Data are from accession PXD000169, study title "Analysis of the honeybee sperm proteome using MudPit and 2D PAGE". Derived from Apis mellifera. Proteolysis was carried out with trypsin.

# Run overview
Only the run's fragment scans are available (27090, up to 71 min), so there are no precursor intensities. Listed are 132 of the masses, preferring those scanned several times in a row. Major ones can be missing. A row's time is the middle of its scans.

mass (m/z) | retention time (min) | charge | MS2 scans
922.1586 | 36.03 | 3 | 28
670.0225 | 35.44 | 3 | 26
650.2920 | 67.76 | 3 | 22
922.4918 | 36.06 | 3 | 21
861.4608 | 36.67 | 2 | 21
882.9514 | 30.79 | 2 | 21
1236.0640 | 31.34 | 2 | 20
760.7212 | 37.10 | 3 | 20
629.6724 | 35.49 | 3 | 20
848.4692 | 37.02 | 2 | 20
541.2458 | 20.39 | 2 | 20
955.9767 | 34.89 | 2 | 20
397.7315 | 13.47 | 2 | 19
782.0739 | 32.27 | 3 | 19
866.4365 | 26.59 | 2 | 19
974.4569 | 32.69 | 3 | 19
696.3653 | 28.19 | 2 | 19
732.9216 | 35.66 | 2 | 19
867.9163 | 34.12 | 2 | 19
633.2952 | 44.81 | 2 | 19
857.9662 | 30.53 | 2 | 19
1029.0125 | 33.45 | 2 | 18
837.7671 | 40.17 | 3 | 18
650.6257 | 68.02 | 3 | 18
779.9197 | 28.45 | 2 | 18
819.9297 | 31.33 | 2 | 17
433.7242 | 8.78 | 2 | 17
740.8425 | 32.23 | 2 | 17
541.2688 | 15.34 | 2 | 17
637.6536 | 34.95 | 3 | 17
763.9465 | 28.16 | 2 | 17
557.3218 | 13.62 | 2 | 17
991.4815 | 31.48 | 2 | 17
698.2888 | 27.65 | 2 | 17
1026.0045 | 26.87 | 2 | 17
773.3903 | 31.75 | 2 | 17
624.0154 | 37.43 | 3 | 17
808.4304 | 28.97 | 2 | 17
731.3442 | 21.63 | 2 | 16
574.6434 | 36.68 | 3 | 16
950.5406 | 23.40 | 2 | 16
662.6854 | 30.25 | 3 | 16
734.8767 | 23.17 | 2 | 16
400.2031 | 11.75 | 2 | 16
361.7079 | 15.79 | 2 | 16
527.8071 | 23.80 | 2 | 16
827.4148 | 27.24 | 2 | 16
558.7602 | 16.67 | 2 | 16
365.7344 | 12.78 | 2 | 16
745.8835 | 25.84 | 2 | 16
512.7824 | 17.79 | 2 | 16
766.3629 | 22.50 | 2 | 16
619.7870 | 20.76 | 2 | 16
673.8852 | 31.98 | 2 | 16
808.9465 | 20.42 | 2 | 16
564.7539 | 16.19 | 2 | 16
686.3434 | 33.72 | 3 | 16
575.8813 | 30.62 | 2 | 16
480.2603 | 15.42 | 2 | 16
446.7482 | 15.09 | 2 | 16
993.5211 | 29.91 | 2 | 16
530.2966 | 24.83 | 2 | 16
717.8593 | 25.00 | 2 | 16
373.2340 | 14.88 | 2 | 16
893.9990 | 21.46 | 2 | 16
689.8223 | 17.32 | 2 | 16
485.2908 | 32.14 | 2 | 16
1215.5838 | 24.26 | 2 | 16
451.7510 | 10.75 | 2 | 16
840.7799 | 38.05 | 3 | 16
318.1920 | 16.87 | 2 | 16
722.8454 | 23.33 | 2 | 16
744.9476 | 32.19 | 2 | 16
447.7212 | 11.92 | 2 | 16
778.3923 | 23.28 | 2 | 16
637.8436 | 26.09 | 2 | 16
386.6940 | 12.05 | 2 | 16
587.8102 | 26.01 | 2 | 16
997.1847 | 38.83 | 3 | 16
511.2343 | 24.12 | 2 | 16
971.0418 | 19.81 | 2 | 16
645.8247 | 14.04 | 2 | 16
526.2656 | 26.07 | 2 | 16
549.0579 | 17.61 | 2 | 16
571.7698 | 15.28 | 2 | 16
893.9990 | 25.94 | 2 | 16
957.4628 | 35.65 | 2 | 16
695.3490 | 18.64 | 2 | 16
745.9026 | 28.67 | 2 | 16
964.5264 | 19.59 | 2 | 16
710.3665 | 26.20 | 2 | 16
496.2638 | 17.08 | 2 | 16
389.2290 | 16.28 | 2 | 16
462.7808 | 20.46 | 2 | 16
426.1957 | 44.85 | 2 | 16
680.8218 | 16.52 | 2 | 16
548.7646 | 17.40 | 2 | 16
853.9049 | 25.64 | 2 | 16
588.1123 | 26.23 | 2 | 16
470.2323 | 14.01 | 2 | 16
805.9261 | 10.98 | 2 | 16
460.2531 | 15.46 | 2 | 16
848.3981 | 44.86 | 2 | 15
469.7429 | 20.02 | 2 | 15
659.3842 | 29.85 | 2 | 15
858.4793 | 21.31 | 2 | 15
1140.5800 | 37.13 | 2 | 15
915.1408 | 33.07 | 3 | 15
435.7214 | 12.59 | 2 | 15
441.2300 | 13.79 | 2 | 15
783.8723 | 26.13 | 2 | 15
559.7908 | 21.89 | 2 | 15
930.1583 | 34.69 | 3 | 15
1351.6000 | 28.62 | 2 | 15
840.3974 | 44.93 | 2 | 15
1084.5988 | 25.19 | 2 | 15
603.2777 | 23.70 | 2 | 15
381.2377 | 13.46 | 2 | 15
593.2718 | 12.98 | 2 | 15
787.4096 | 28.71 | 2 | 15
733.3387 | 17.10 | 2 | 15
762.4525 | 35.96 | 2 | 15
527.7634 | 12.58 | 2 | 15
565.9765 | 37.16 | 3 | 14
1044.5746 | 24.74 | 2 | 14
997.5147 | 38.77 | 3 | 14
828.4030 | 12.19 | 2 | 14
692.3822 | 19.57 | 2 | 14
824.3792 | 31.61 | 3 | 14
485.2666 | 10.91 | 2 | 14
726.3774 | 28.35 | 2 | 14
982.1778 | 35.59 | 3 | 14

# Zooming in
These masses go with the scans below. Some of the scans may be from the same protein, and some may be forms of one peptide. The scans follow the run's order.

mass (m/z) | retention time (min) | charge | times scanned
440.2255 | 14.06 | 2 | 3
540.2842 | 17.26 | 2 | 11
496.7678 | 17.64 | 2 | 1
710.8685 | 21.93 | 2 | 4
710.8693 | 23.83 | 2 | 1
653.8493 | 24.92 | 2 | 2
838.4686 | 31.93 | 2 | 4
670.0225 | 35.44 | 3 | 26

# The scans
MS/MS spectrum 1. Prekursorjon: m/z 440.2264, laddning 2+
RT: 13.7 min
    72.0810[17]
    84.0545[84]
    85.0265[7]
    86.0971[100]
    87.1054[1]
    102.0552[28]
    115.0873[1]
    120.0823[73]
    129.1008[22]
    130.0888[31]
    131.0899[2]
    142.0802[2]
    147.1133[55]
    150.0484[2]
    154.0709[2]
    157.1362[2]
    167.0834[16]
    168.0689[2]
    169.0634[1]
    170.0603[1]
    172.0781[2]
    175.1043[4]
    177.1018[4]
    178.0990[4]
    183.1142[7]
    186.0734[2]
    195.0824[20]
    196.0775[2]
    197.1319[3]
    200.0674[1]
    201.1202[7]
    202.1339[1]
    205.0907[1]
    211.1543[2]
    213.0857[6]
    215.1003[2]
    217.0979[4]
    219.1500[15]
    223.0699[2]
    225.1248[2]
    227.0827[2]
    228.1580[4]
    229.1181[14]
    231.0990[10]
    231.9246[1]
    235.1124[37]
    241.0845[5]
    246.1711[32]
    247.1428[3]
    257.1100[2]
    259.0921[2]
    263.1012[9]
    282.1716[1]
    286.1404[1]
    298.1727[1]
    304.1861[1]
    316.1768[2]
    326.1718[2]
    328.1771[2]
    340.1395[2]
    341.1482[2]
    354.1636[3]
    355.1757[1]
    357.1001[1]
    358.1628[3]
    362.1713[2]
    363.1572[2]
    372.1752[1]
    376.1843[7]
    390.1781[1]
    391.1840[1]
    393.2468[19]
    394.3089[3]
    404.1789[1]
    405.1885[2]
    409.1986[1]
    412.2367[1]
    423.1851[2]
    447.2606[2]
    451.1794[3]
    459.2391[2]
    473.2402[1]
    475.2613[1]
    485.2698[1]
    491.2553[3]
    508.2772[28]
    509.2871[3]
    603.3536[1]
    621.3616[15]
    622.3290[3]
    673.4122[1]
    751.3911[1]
Candidate: EELDFVK, 98%
Labelled peaks: immonium L/I 86.0971 | immonium F 120.0823 | y1 147.1133 | int DF-CO 235.1124 | y1-NH3 130.0888 | y4 508.2772 | a1 102.0552 | y1-H2O 129.1008 | y3 393.2468 | immonium V 72.0810 | y5 621.3616 | int FV-CO 219.1500 | int LD 229.1181 | a2 231.0990 | int DF 263.1012 | int LDF 376.1843 | int LD-CO 201.1202 | b2-H2O 241.0845 | y4-NH3 491.2553 | int FV 247.1428 | b3-H2O 354.1636 | y4 iso1 509.2871 | int ELD 358.1628 | y1-NH3 iso1 131.0899 | b2 259.0921 | int DFV 362.1713 | b3 372.1752 | int LDFV 475.2613 | y5-H2O 603.3536

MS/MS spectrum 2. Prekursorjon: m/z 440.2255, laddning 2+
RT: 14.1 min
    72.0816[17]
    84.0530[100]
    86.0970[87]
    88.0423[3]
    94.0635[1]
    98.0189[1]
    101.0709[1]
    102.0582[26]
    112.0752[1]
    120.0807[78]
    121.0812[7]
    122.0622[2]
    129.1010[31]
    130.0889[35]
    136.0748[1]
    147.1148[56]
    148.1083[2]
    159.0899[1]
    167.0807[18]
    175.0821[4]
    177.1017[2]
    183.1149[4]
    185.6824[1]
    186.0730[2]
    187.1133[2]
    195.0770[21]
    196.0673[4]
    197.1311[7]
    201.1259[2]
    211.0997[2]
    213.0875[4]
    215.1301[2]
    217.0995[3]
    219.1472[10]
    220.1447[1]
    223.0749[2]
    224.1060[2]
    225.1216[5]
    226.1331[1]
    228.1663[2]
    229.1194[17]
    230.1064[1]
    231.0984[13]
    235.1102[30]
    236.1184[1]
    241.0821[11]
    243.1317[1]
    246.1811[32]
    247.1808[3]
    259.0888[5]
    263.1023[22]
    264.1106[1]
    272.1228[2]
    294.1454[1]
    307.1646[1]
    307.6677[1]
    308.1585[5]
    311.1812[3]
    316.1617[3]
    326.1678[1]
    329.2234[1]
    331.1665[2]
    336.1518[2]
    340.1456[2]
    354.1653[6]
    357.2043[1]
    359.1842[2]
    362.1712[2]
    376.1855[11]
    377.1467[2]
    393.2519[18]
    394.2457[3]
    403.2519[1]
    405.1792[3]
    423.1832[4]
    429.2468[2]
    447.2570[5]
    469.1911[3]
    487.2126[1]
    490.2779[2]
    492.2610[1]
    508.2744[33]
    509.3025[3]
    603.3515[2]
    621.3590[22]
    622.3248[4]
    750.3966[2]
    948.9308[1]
The same precursor as scan 1 and at about the same time. The peaks in common include scan 1's b2, y1, y3, y4 and y5.
Candidate: EELDFVK, 99%
Labelled peaks: immonium L/I 86.0970 | immonium F 120.0807 | y1 147.1148 | y1-NH3 130.0889 | y4 508.2744 | y2 246.1811 | y1-H2O 129.1010 | int DF-CO 235.1102 | a1 102.0582 | int DF 263.1023 | y5 621.3590 | y3 393.2519 | immonium V 72.0816 | int LD 229.1194 | a2 231.0984 | b2-H2O 241.0821 | int LDF 376.1855 | immonium F iso1 121.0812 | b3-H2O 354.1653 | b2 259.0888 | int EL-H2O 225.1216 | y2 iso1 247.1808 | y5++ 311.1812 | b4-H2O 469.1911 | int LD-CO 201.1259 | y2-H2O 228.1663 | y6 750.3966 | y5-H2O 603.3515 | int DFV 362.1712 | y4-H2O 490.2779 | int EL 243.1317 | b4 487.2126 | int DF iso1 264.1106

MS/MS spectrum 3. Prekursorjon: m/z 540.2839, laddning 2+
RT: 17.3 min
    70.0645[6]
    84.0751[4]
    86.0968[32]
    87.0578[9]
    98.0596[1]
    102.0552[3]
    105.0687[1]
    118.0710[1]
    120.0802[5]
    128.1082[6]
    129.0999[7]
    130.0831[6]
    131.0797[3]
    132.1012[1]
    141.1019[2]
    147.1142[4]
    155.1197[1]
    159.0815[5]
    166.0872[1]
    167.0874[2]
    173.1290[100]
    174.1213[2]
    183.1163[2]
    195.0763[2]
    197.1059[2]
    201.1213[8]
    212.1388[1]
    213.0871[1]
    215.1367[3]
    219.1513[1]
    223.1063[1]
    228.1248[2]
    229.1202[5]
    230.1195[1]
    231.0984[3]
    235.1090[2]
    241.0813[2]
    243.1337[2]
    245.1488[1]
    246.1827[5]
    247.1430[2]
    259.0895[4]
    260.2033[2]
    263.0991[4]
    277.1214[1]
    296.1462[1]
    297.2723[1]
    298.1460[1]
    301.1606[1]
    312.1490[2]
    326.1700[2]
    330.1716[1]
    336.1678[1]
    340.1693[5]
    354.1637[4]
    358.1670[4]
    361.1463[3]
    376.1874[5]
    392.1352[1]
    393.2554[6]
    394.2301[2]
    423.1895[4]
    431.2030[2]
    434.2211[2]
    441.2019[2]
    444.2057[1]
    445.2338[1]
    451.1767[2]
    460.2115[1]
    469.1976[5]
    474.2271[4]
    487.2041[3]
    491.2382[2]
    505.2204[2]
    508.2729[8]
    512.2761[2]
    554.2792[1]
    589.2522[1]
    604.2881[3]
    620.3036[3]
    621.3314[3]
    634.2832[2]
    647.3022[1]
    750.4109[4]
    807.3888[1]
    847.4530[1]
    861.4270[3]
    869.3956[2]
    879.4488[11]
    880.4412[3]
Relative to scan 1, the neutral mass is about 200.12 Da heavier. The peaks in common include that scan's y1, y3 and y4.
Candidate: SIEELDFVK, 99%
Labelled peaks: a2 173.1290 | immonium L/I 86.0968 | y7 879.4488 | y4 508.2729 | b2 201.1213 | y1-H2O 129.0999 | y3 393.2554 | y1-NH3 130.0831 | int LDF 376.1874 | int LD 229.1202 | immonium F 120.0802 | y2 246.1827 | y1 147.1142 | y6 750.4109 | int ELD 358.1670 | int EE 259.0895 | int EE-CO 231.0984 | y7-H2O 861.4270 | int IE-CO 215.1367 | y7 iso1 880.4412 | int EELD 487.2041 | immonium E 102.0552 | b3-H2O 312.1490 | int EE-H2O 241.0813 | int IE 243.1337 | b4-H2O 441.2019 | b2-H2O 183.1163 | y4-NH3 491.2382 | int FV 247.1430 | int FV-CO 219.1513 | b5-H2O 554.2792 | int LD iso1 230.1195 | b3 330.1716

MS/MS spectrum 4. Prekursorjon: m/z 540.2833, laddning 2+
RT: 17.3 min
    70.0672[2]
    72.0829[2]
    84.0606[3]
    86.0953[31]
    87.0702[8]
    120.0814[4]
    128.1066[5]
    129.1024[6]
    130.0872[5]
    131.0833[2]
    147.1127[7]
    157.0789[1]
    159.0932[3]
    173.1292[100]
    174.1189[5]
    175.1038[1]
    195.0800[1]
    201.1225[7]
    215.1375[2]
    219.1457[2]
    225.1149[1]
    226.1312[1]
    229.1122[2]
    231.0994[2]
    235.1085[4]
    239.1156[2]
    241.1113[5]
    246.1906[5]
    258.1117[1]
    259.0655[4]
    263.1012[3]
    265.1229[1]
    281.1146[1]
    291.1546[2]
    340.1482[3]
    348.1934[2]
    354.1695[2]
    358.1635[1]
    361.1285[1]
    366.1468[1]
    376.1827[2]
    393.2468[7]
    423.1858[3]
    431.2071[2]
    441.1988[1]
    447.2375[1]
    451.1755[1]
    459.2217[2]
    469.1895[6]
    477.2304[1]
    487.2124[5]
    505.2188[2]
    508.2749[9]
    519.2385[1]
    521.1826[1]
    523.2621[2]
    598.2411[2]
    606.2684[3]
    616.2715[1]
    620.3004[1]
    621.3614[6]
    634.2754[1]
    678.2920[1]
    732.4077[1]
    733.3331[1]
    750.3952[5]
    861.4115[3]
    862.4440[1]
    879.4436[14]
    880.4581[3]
The same precursor as scan 3 and at about the same time. The peaks in common include that scan's b2, y1, y3, y4, y6 and y7.
Candidate: SIEELDFVK, 99%
Labelled peaks: a2 173.1292 | immonium L/I 86.0953 | y7 879.4436 | y4 508.2749 | y3 393.2468 | b2 201.1225 | y1 147.1127 | y1-H2O 129.1024 | y5 621.3614 | y1-NH3 130.0872 | y6 750.3952 | immonium F 120.0814 | int DF-CO 235.1085 | int ELD-H2O 340.1482 | y7 iso1 880.4581 | int DF 263.1012 | immonium V 72.0829 | int LDF 376.1827 | b4-H2O 441.1988 | y6-H2O 732.4077 | int ELD 358.1635

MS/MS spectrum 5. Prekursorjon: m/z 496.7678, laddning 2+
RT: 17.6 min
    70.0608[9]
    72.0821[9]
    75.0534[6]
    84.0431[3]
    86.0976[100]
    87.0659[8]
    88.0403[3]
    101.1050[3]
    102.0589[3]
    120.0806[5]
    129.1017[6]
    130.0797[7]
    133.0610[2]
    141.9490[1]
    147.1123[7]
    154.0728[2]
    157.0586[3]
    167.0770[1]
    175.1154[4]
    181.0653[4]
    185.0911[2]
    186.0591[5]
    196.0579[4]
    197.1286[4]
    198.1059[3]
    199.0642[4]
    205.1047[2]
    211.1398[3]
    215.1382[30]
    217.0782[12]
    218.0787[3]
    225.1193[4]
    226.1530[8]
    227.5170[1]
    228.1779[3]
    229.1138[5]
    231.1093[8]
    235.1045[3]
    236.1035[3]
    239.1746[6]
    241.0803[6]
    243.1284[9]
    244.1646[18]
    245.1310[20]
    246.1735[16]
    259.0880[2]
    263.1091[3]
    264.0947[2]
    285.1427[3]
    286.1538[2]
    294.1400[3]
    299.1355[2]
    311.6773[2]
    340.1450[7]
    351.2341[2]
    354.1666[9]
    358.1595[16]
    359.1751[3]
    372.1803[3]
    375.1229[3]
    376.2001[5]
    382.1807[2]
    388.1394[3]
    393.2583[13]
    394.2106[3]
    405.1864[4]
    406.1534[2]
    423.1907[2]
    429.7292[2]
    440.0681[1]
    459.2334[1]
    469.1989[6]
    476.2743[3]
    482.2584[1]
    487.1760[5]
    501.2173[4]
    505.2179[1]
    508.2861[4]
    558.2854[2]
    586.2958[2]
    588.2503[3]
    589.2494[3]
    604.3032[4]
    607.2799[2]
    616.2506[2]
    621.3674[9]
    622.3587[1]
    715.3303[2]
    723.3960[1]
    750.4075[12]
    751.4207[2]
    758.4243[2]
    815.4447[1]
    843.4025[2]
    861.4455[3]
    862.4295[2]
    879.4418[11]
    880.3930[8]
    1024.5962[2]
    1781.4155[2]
Compared with scan 4, the neutral mass is about 87.03 Da lighter. The peaks in common include scan 4's y1, y4, y5, y6 and y7.
Candidate: IEELDFVK, 99%
Labelled peaks: immonium L/I 86.0976 | a2 215.1382 | y2 246.1735 | int ELD 358.1595 | y3 393.2583 | y6 750.4075 | y7 879.4418 | b3-H2O 354.1666 | b2 243.1284 | y5 621.3674 | immonium V 72.0821 | y1 147.1123 | y1-H2O 129.1017 | immonium F 120.0806 | y4 508.2861 | b2-H2O 225.1193 | int DF 263.1091 | immonium K 101.1050 | b3 372.1803 | int DF-CO 235.1045 | y7-H2O 861.4455 | immonium D 88.0403 | immonium E-H2O 84.0431 | y7-NH3 862.4295 | y6 iso1 751.4207

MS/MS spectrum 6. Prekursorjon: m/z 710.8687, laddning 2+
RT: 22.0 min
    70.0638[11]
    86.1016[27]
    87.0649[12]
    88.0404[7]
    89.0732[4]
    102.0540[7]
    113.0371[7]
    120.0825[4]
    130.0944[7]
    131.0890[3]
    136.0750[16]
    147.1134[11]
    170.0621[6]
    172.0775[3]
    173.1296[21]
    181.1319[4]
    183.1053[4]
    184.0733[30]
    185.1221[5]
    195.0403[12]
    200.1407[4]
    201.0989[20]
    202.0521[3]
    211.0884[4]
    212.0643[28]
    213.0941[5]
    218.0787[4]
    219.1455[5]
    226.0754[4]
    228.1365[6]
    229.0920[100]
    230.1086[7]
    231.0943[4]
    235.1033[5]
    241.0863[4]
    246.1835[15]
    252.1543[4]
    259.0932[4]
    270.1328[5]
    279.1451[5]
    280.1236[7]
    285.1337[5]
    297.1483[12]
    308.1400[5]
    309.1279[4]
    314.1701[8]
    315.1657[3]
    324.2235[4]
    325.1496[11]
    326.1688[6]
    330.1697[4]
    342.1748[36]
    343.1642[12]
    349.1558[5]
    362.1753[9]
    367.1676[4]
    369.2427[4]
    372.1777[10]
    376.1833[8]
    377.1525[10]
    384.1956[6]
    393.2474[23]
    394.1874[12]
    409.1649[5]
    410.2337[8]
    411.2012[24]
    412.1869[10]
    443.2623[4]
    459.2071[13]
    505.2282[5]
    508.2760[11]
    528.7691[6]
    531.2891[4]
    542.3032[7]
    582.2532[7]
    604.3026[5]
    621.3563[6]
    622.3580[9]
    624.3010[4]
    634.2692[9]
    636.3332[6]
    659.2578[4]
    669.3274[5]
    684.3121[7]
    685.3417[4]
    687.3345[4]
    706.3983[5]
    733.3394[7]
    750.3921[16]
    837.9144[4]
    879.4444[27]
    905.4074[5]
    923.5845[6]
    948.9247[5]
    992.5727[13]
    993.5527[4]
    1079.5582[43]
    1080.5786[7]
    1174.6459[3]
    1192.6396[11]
Against scan 3, this peptide measures about 341.17 Da heavier. Recurring here: scan 3's y1, y2, y3, y4 and y7.
Candidate: NNLSIEELDFVK, 99%
Labelled peaks: b2 229.0920 | y9 1079.5582 | b3 342.1748 | b2-NH3 212.0643 | y7 879.4444 | b4-H2O 411.2012 | y3 393.2474 | a2 201.0989 | y6 750.3921 | y2 246.1835 | int SIEE 459.2071 | b3-NH3 325.1496 | y10 1192.6396 | y1 147.1134 | y4 508.2760 | b4-NH3 412.1869 | int IEE 372.1777 | int DFV 362.1753 | int LDF 376.1833 | immonium D 88.0404 | immonium E 102.0540 | y9 iso1 1080.5786 | int NL 228.1365 | y5 621.3563 | int ELDF 505.2282 | int SIE 330.1697 | immonium F 120.0825 | int EE-CO 231.0943 | int EE 259.0932 | int NL-CO 200.1407 | y10-H2O 1174.6459 | int NLS 315.1657

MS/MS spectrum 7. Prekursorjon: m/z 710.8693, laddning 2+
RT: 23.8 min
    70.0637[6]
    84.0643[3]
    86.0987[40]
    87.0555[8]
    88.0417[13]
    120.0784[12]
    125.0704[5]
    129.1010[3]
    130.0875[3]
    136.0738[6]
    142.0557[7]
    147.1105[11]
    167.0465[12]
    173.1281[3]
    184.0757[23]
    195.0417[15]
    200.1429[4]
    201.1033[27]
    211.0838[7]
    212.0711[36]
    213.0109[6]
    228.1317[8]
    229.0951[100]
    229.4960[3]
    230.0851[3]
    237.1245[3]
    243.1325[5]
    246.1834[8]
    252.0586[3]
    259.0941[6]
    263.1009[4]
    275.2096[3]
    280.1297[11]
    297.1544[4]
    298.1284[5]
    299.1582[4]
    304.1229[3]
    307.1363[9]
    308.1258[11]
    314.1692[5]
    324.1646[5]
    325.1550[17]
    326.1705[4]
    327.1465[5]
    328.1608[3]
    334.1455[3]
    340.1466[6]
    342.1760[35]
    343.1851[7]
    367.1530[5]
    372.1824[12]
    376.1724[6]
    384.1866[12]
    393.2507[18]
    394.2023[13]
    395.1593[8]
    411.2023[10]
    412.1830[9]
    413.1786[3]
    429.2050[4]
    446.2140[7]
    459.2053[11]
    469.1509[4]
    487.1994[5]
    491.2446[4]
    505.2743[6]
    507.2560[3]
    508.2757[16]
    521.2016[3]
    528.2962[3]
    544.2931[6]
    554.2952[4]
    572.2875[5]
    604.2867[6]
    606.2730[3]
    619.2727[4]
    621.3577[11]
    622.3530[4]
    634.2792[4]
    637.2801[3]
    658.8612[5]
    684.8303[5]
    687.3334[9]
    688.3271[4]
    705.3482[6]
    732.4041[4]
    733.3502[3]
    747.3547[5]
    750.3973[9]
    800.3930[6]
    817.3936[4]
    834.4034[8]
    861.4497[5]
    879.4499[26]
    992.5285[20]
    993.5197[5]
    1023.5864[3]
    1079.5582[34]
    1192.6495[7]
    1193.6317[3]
The same precursor as scan 6, but 2 min later. Recurring here: that scan's y2, y3, y4, y5, y6, y7, y9 and y10.
Candidate: NNLSIEELDFVK, 99%
Labelled peaks: b2 229.0951 | immonium L/I 86.0987 | b2-NH3 212.0711 | b3 342.1760 | y9 1079.5582 | a2 201.1033 | y7 879.4499 | y8 992.5285 | y3 393.2507 | b3-NH3 325.1550 | y4 508.2757 | immonium D 88.0417 | immonium F 120.0784 | int IEE 372.1824 | y5 621.3577 | int SIEE 459.2053 | y1 147.1105 | b4-H2O 411.2023 | b4-NH3 412.1830 | y6 750.3973 | int NL 228.1317 | y2 246.1834 | a1 87.0555 | b2-H2O 211.0838 | b3 iso1 343.1851 | y10 1192.6495 | int EE 259.0941 | b7 800.3930 | int IE 243.1325 | y7-H2O 861.4497 | y8 iso1 993.5197 | b3-H2O 324.1646 | int EELD 487.1994 | b4 429.2050 | y4-NH3 491.2446 | int DF 263.1009 | int NL-CO 200.1429 | y5 iso1 622.3530 | y6-H2O 732.4041 | y1-NH3 130.0875 | y1-H2O 129.1010

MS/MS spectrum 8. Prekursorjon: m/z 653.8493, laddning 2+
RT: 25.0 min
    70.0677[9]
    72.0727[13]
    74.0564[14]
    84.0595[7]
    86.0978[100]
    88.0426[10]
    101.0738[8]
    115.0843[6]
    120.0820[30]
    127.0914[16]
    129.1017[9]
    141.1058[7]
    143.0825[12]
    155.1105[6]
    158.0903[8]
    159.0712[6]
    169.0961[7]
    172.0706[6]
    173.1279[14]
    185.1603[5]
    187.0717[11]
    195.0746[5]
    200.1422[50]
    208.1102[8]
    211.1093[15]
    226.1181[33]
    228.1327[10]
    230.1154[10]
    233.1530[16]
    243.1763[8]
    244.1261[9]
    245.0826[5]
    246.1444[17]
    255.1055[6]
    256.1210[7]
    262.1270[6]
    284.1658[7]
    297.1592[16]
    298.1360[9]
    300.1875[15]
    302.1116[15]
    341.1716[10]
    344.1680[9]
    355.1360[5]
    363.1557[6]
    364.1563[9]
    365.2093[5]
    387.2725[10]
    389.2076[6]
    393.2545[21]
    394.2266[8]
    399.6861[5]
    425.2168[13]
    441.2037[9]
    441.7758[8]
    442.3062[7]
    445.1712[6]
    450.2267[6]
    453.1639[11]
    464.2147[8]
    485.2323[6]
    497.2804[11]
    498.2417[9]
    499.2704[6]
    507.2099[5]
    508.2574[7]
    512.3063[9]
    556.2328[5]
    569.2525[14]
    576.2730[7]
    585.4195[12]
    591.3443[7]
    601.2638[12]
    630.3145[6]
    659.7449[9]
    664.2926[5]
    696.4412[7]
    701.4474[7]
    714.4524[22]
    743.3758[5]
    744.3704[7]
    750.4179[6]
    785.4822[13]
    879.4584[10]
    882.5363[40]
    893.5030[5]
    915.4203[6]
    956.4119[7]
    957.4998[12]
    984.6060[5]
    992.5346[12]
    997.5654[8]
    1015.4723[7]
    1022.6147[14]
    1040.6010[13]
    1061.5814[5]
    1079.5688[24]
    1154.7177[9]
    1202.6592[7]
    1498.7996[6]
Against scan 6, this peptide measures about 114.04 Da lighter. Recurring here: scan 6's y3, y7 and y9. Moved by the same mass: scan 6's b3 to 228.1327 (b2 here).
Candidate: NLSIEELDFVK, 99%
Labelled peaks: immonium L/I 86.0978 | a2 200.1422 | immonium F 120.0820 | y9 1079.5688 | y3 393.2545 | b3-H2O 297.1592 | b2-NH3 211.1093 | y8 992.5346 | immonium D 88.0426 | b2 228.1327 | y7 879.4584 | y1-H2O 129.1017 | b3-NH3 298.1360 | y4 508.2574 | y6 750.4179 | y9-H2O 1061.5814

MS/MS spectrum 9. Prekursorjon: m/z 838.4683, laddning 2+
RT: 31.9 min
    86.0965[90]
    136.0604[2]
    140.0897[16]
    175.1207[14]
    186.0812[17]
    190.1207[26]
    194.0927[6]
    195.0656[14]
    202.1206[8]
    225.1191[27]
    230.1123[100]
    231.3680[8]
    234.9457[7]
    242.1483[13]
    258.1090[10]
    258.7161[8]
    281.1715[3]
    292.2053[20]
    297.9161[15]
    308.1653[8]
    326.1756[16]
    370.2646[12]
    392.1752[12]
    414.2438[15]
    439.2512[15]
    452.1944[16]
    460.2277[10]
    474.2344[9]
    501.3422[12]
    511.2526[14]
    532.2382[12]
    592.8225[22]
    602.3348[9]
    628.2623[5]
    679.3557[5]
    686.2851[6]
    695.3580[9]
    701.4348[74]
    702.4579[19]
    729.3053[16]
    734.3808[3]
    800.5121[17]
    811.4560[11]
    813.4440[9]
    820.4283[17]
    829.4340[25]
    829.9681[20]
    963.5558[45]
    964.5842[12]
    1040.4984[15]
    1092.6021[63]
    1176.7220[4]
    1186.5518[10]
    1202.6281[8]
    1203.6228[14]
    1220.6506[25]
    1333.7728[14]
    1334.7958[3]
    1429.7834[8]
Candidate: QTLLQEYVSNIVIR, 99%
Labelled peaks: b2 230.1123 | immonium L/I 86.0965 | y6 701.4348 | y9 1092.6021 | y8 963.5558 | y10 1220.6506 | precursor-NH3++ 829.9681 | y7 800.5121 | b3-NH3 326.1756 | b4-NH3 439.2512 | y11 1333.7728 | y1 175.1207 | y10-NH3 1203.6228 | int LQ 242.1483 | int QE 258.1090 | b6-H2O 695.3580 | y10-NH3++ 602.3348 | a2 202.1206 | y10-H2O 1202.6281 | y12-NH3 1429.7834 | y11 iso1 1334.7958

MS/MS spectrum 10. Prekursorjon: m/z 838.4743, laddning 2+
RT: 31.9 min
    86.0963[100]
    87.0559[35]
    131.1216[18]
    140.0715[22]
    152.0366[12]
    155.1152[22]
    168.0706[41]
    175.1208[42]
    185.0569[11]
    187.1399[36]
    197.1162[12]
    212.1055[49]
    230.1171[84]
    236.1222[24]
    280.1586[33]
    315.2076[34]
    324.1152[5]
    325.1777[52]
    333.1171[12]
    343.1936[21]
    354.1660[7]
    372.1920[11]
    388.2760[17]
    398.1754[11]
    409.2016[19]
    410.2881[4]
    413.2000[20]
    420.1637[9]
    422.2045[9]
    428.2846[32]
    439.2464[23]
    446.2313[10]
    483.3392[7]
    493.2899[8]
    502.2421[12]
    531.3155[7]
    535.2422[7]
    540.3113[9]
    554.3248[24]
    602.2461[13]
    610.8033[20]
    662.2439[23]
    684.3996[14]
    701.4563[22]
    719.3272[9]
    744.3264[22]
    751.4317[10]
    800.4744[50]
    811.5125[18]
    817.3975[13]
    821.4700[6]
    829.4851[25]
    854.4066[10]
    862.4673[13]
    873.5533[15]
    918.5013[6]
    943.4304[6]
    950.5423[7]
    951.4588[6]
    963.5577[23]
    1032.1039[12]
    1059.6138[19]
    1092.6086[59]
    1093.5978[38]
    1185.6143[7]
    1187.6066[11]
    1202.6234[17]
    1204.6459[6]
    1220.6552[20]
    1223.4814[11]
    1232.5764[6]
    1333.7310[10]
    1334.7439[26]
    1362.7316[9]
The same precursor as scan 9 and at about the same time. Recurring here: that scan's b2, y1, y8, y9 and y10.
Candidate: QTLLQEYVSNIVIR, 99%
Labelled peaks: immonium L/I 86.0963 | b2 230.1171 | y9 1092.6086 | b3-H2O 325.1777 | y7 800.4744 | b2-H2O 212.1055 | y1 175.1208 | y9 iso1 1093.5978 | immonium N 87.0559 | a3 315.2076 | precursor-H2O++ 829.4851 | b4-NH3 439.2464 | y8 963.5577 | y6 701.4563 | b3 343.1936 | y10 1220.6552 | y10-H2O 1202.6234 | y6-NH3 684.3996 | y11 1333.7310 | y4-NH3 483.3392

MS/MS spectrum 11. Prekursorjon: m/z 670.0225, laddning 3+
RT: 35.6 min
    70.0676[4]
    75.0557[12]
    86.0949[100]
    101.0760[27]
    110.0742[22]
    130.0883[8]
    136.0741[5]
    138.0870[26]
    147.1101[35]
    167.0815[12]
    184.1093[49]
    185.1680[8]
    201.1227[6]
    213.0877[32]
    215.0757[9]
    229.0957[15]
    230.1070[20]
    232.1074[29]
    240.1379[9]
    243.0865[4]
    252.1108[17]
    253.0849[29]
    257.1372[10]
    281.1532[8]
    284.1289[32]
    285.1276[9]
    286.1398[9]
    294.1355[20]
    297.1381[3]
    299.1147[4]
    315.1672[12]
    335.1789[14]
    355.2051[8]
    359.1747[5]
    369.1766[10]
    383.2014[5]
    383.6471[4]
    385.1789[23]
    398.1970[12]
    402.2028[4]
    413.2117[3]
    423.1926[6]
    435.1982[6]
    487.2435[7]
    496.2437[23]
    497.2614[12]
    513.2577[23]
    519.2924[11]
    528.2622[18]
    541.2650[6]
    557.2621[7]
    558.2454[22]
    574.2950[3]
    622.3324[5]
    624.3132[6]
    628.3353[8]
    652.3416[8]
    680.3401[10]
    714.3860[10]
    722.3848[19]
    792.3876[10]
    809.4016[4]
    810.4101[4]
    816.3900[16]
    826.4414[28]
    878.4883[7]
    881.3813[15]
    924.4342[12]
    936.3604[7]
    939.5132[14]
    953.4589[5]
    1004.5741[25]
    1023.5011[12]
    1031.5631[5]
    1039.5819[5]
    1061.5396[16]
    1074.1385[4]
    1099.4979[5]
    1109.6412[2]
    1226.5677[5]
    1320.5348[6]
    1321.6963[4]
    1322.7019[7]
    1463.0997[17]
Candidate: no confident match

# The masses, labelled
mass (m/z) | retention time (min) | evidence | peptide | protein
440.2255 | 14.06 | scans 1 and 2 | EELDFVK | Venom acid phosphatase Acph-1 (Q5BLY5)
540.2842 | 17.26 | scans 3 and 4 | SIEELDFVK | Venom acid phosphatase Acph-1 (Q5BLY5)
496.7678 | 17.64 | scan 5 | IEELDFVK | Venom acid phosphatase Acph-1 (Q5BLY5)
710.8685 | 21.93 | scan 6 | NNLSIEELDFVK | Venom acid phosphatase Acph-1 (Q5BLY5)
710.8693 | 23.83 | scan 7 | NNLSIEELDFVK | Venom acid phosphatase Acph-1 (Q5BLY5)
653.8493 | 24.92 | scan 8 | NLSIEELDFVK | Venom acid phosphatase Acph-1 (Q5BLY5)
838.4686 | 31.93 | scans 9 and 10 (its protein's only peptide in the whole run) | QTLLQEYVSNIVIR | Purine nucleoside phosphorylase (A0A7M7R643) (rests on one peptide)
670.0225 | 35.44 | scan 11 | unlabelled | -

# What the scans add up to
- Scans 1, 2, 3, 4, 5, 6, 7 and 8: 5 peptides of Venom acid phosphatase Acph-1 (Q5BLY5). These scans cover residues 365-376 of its 388 residues.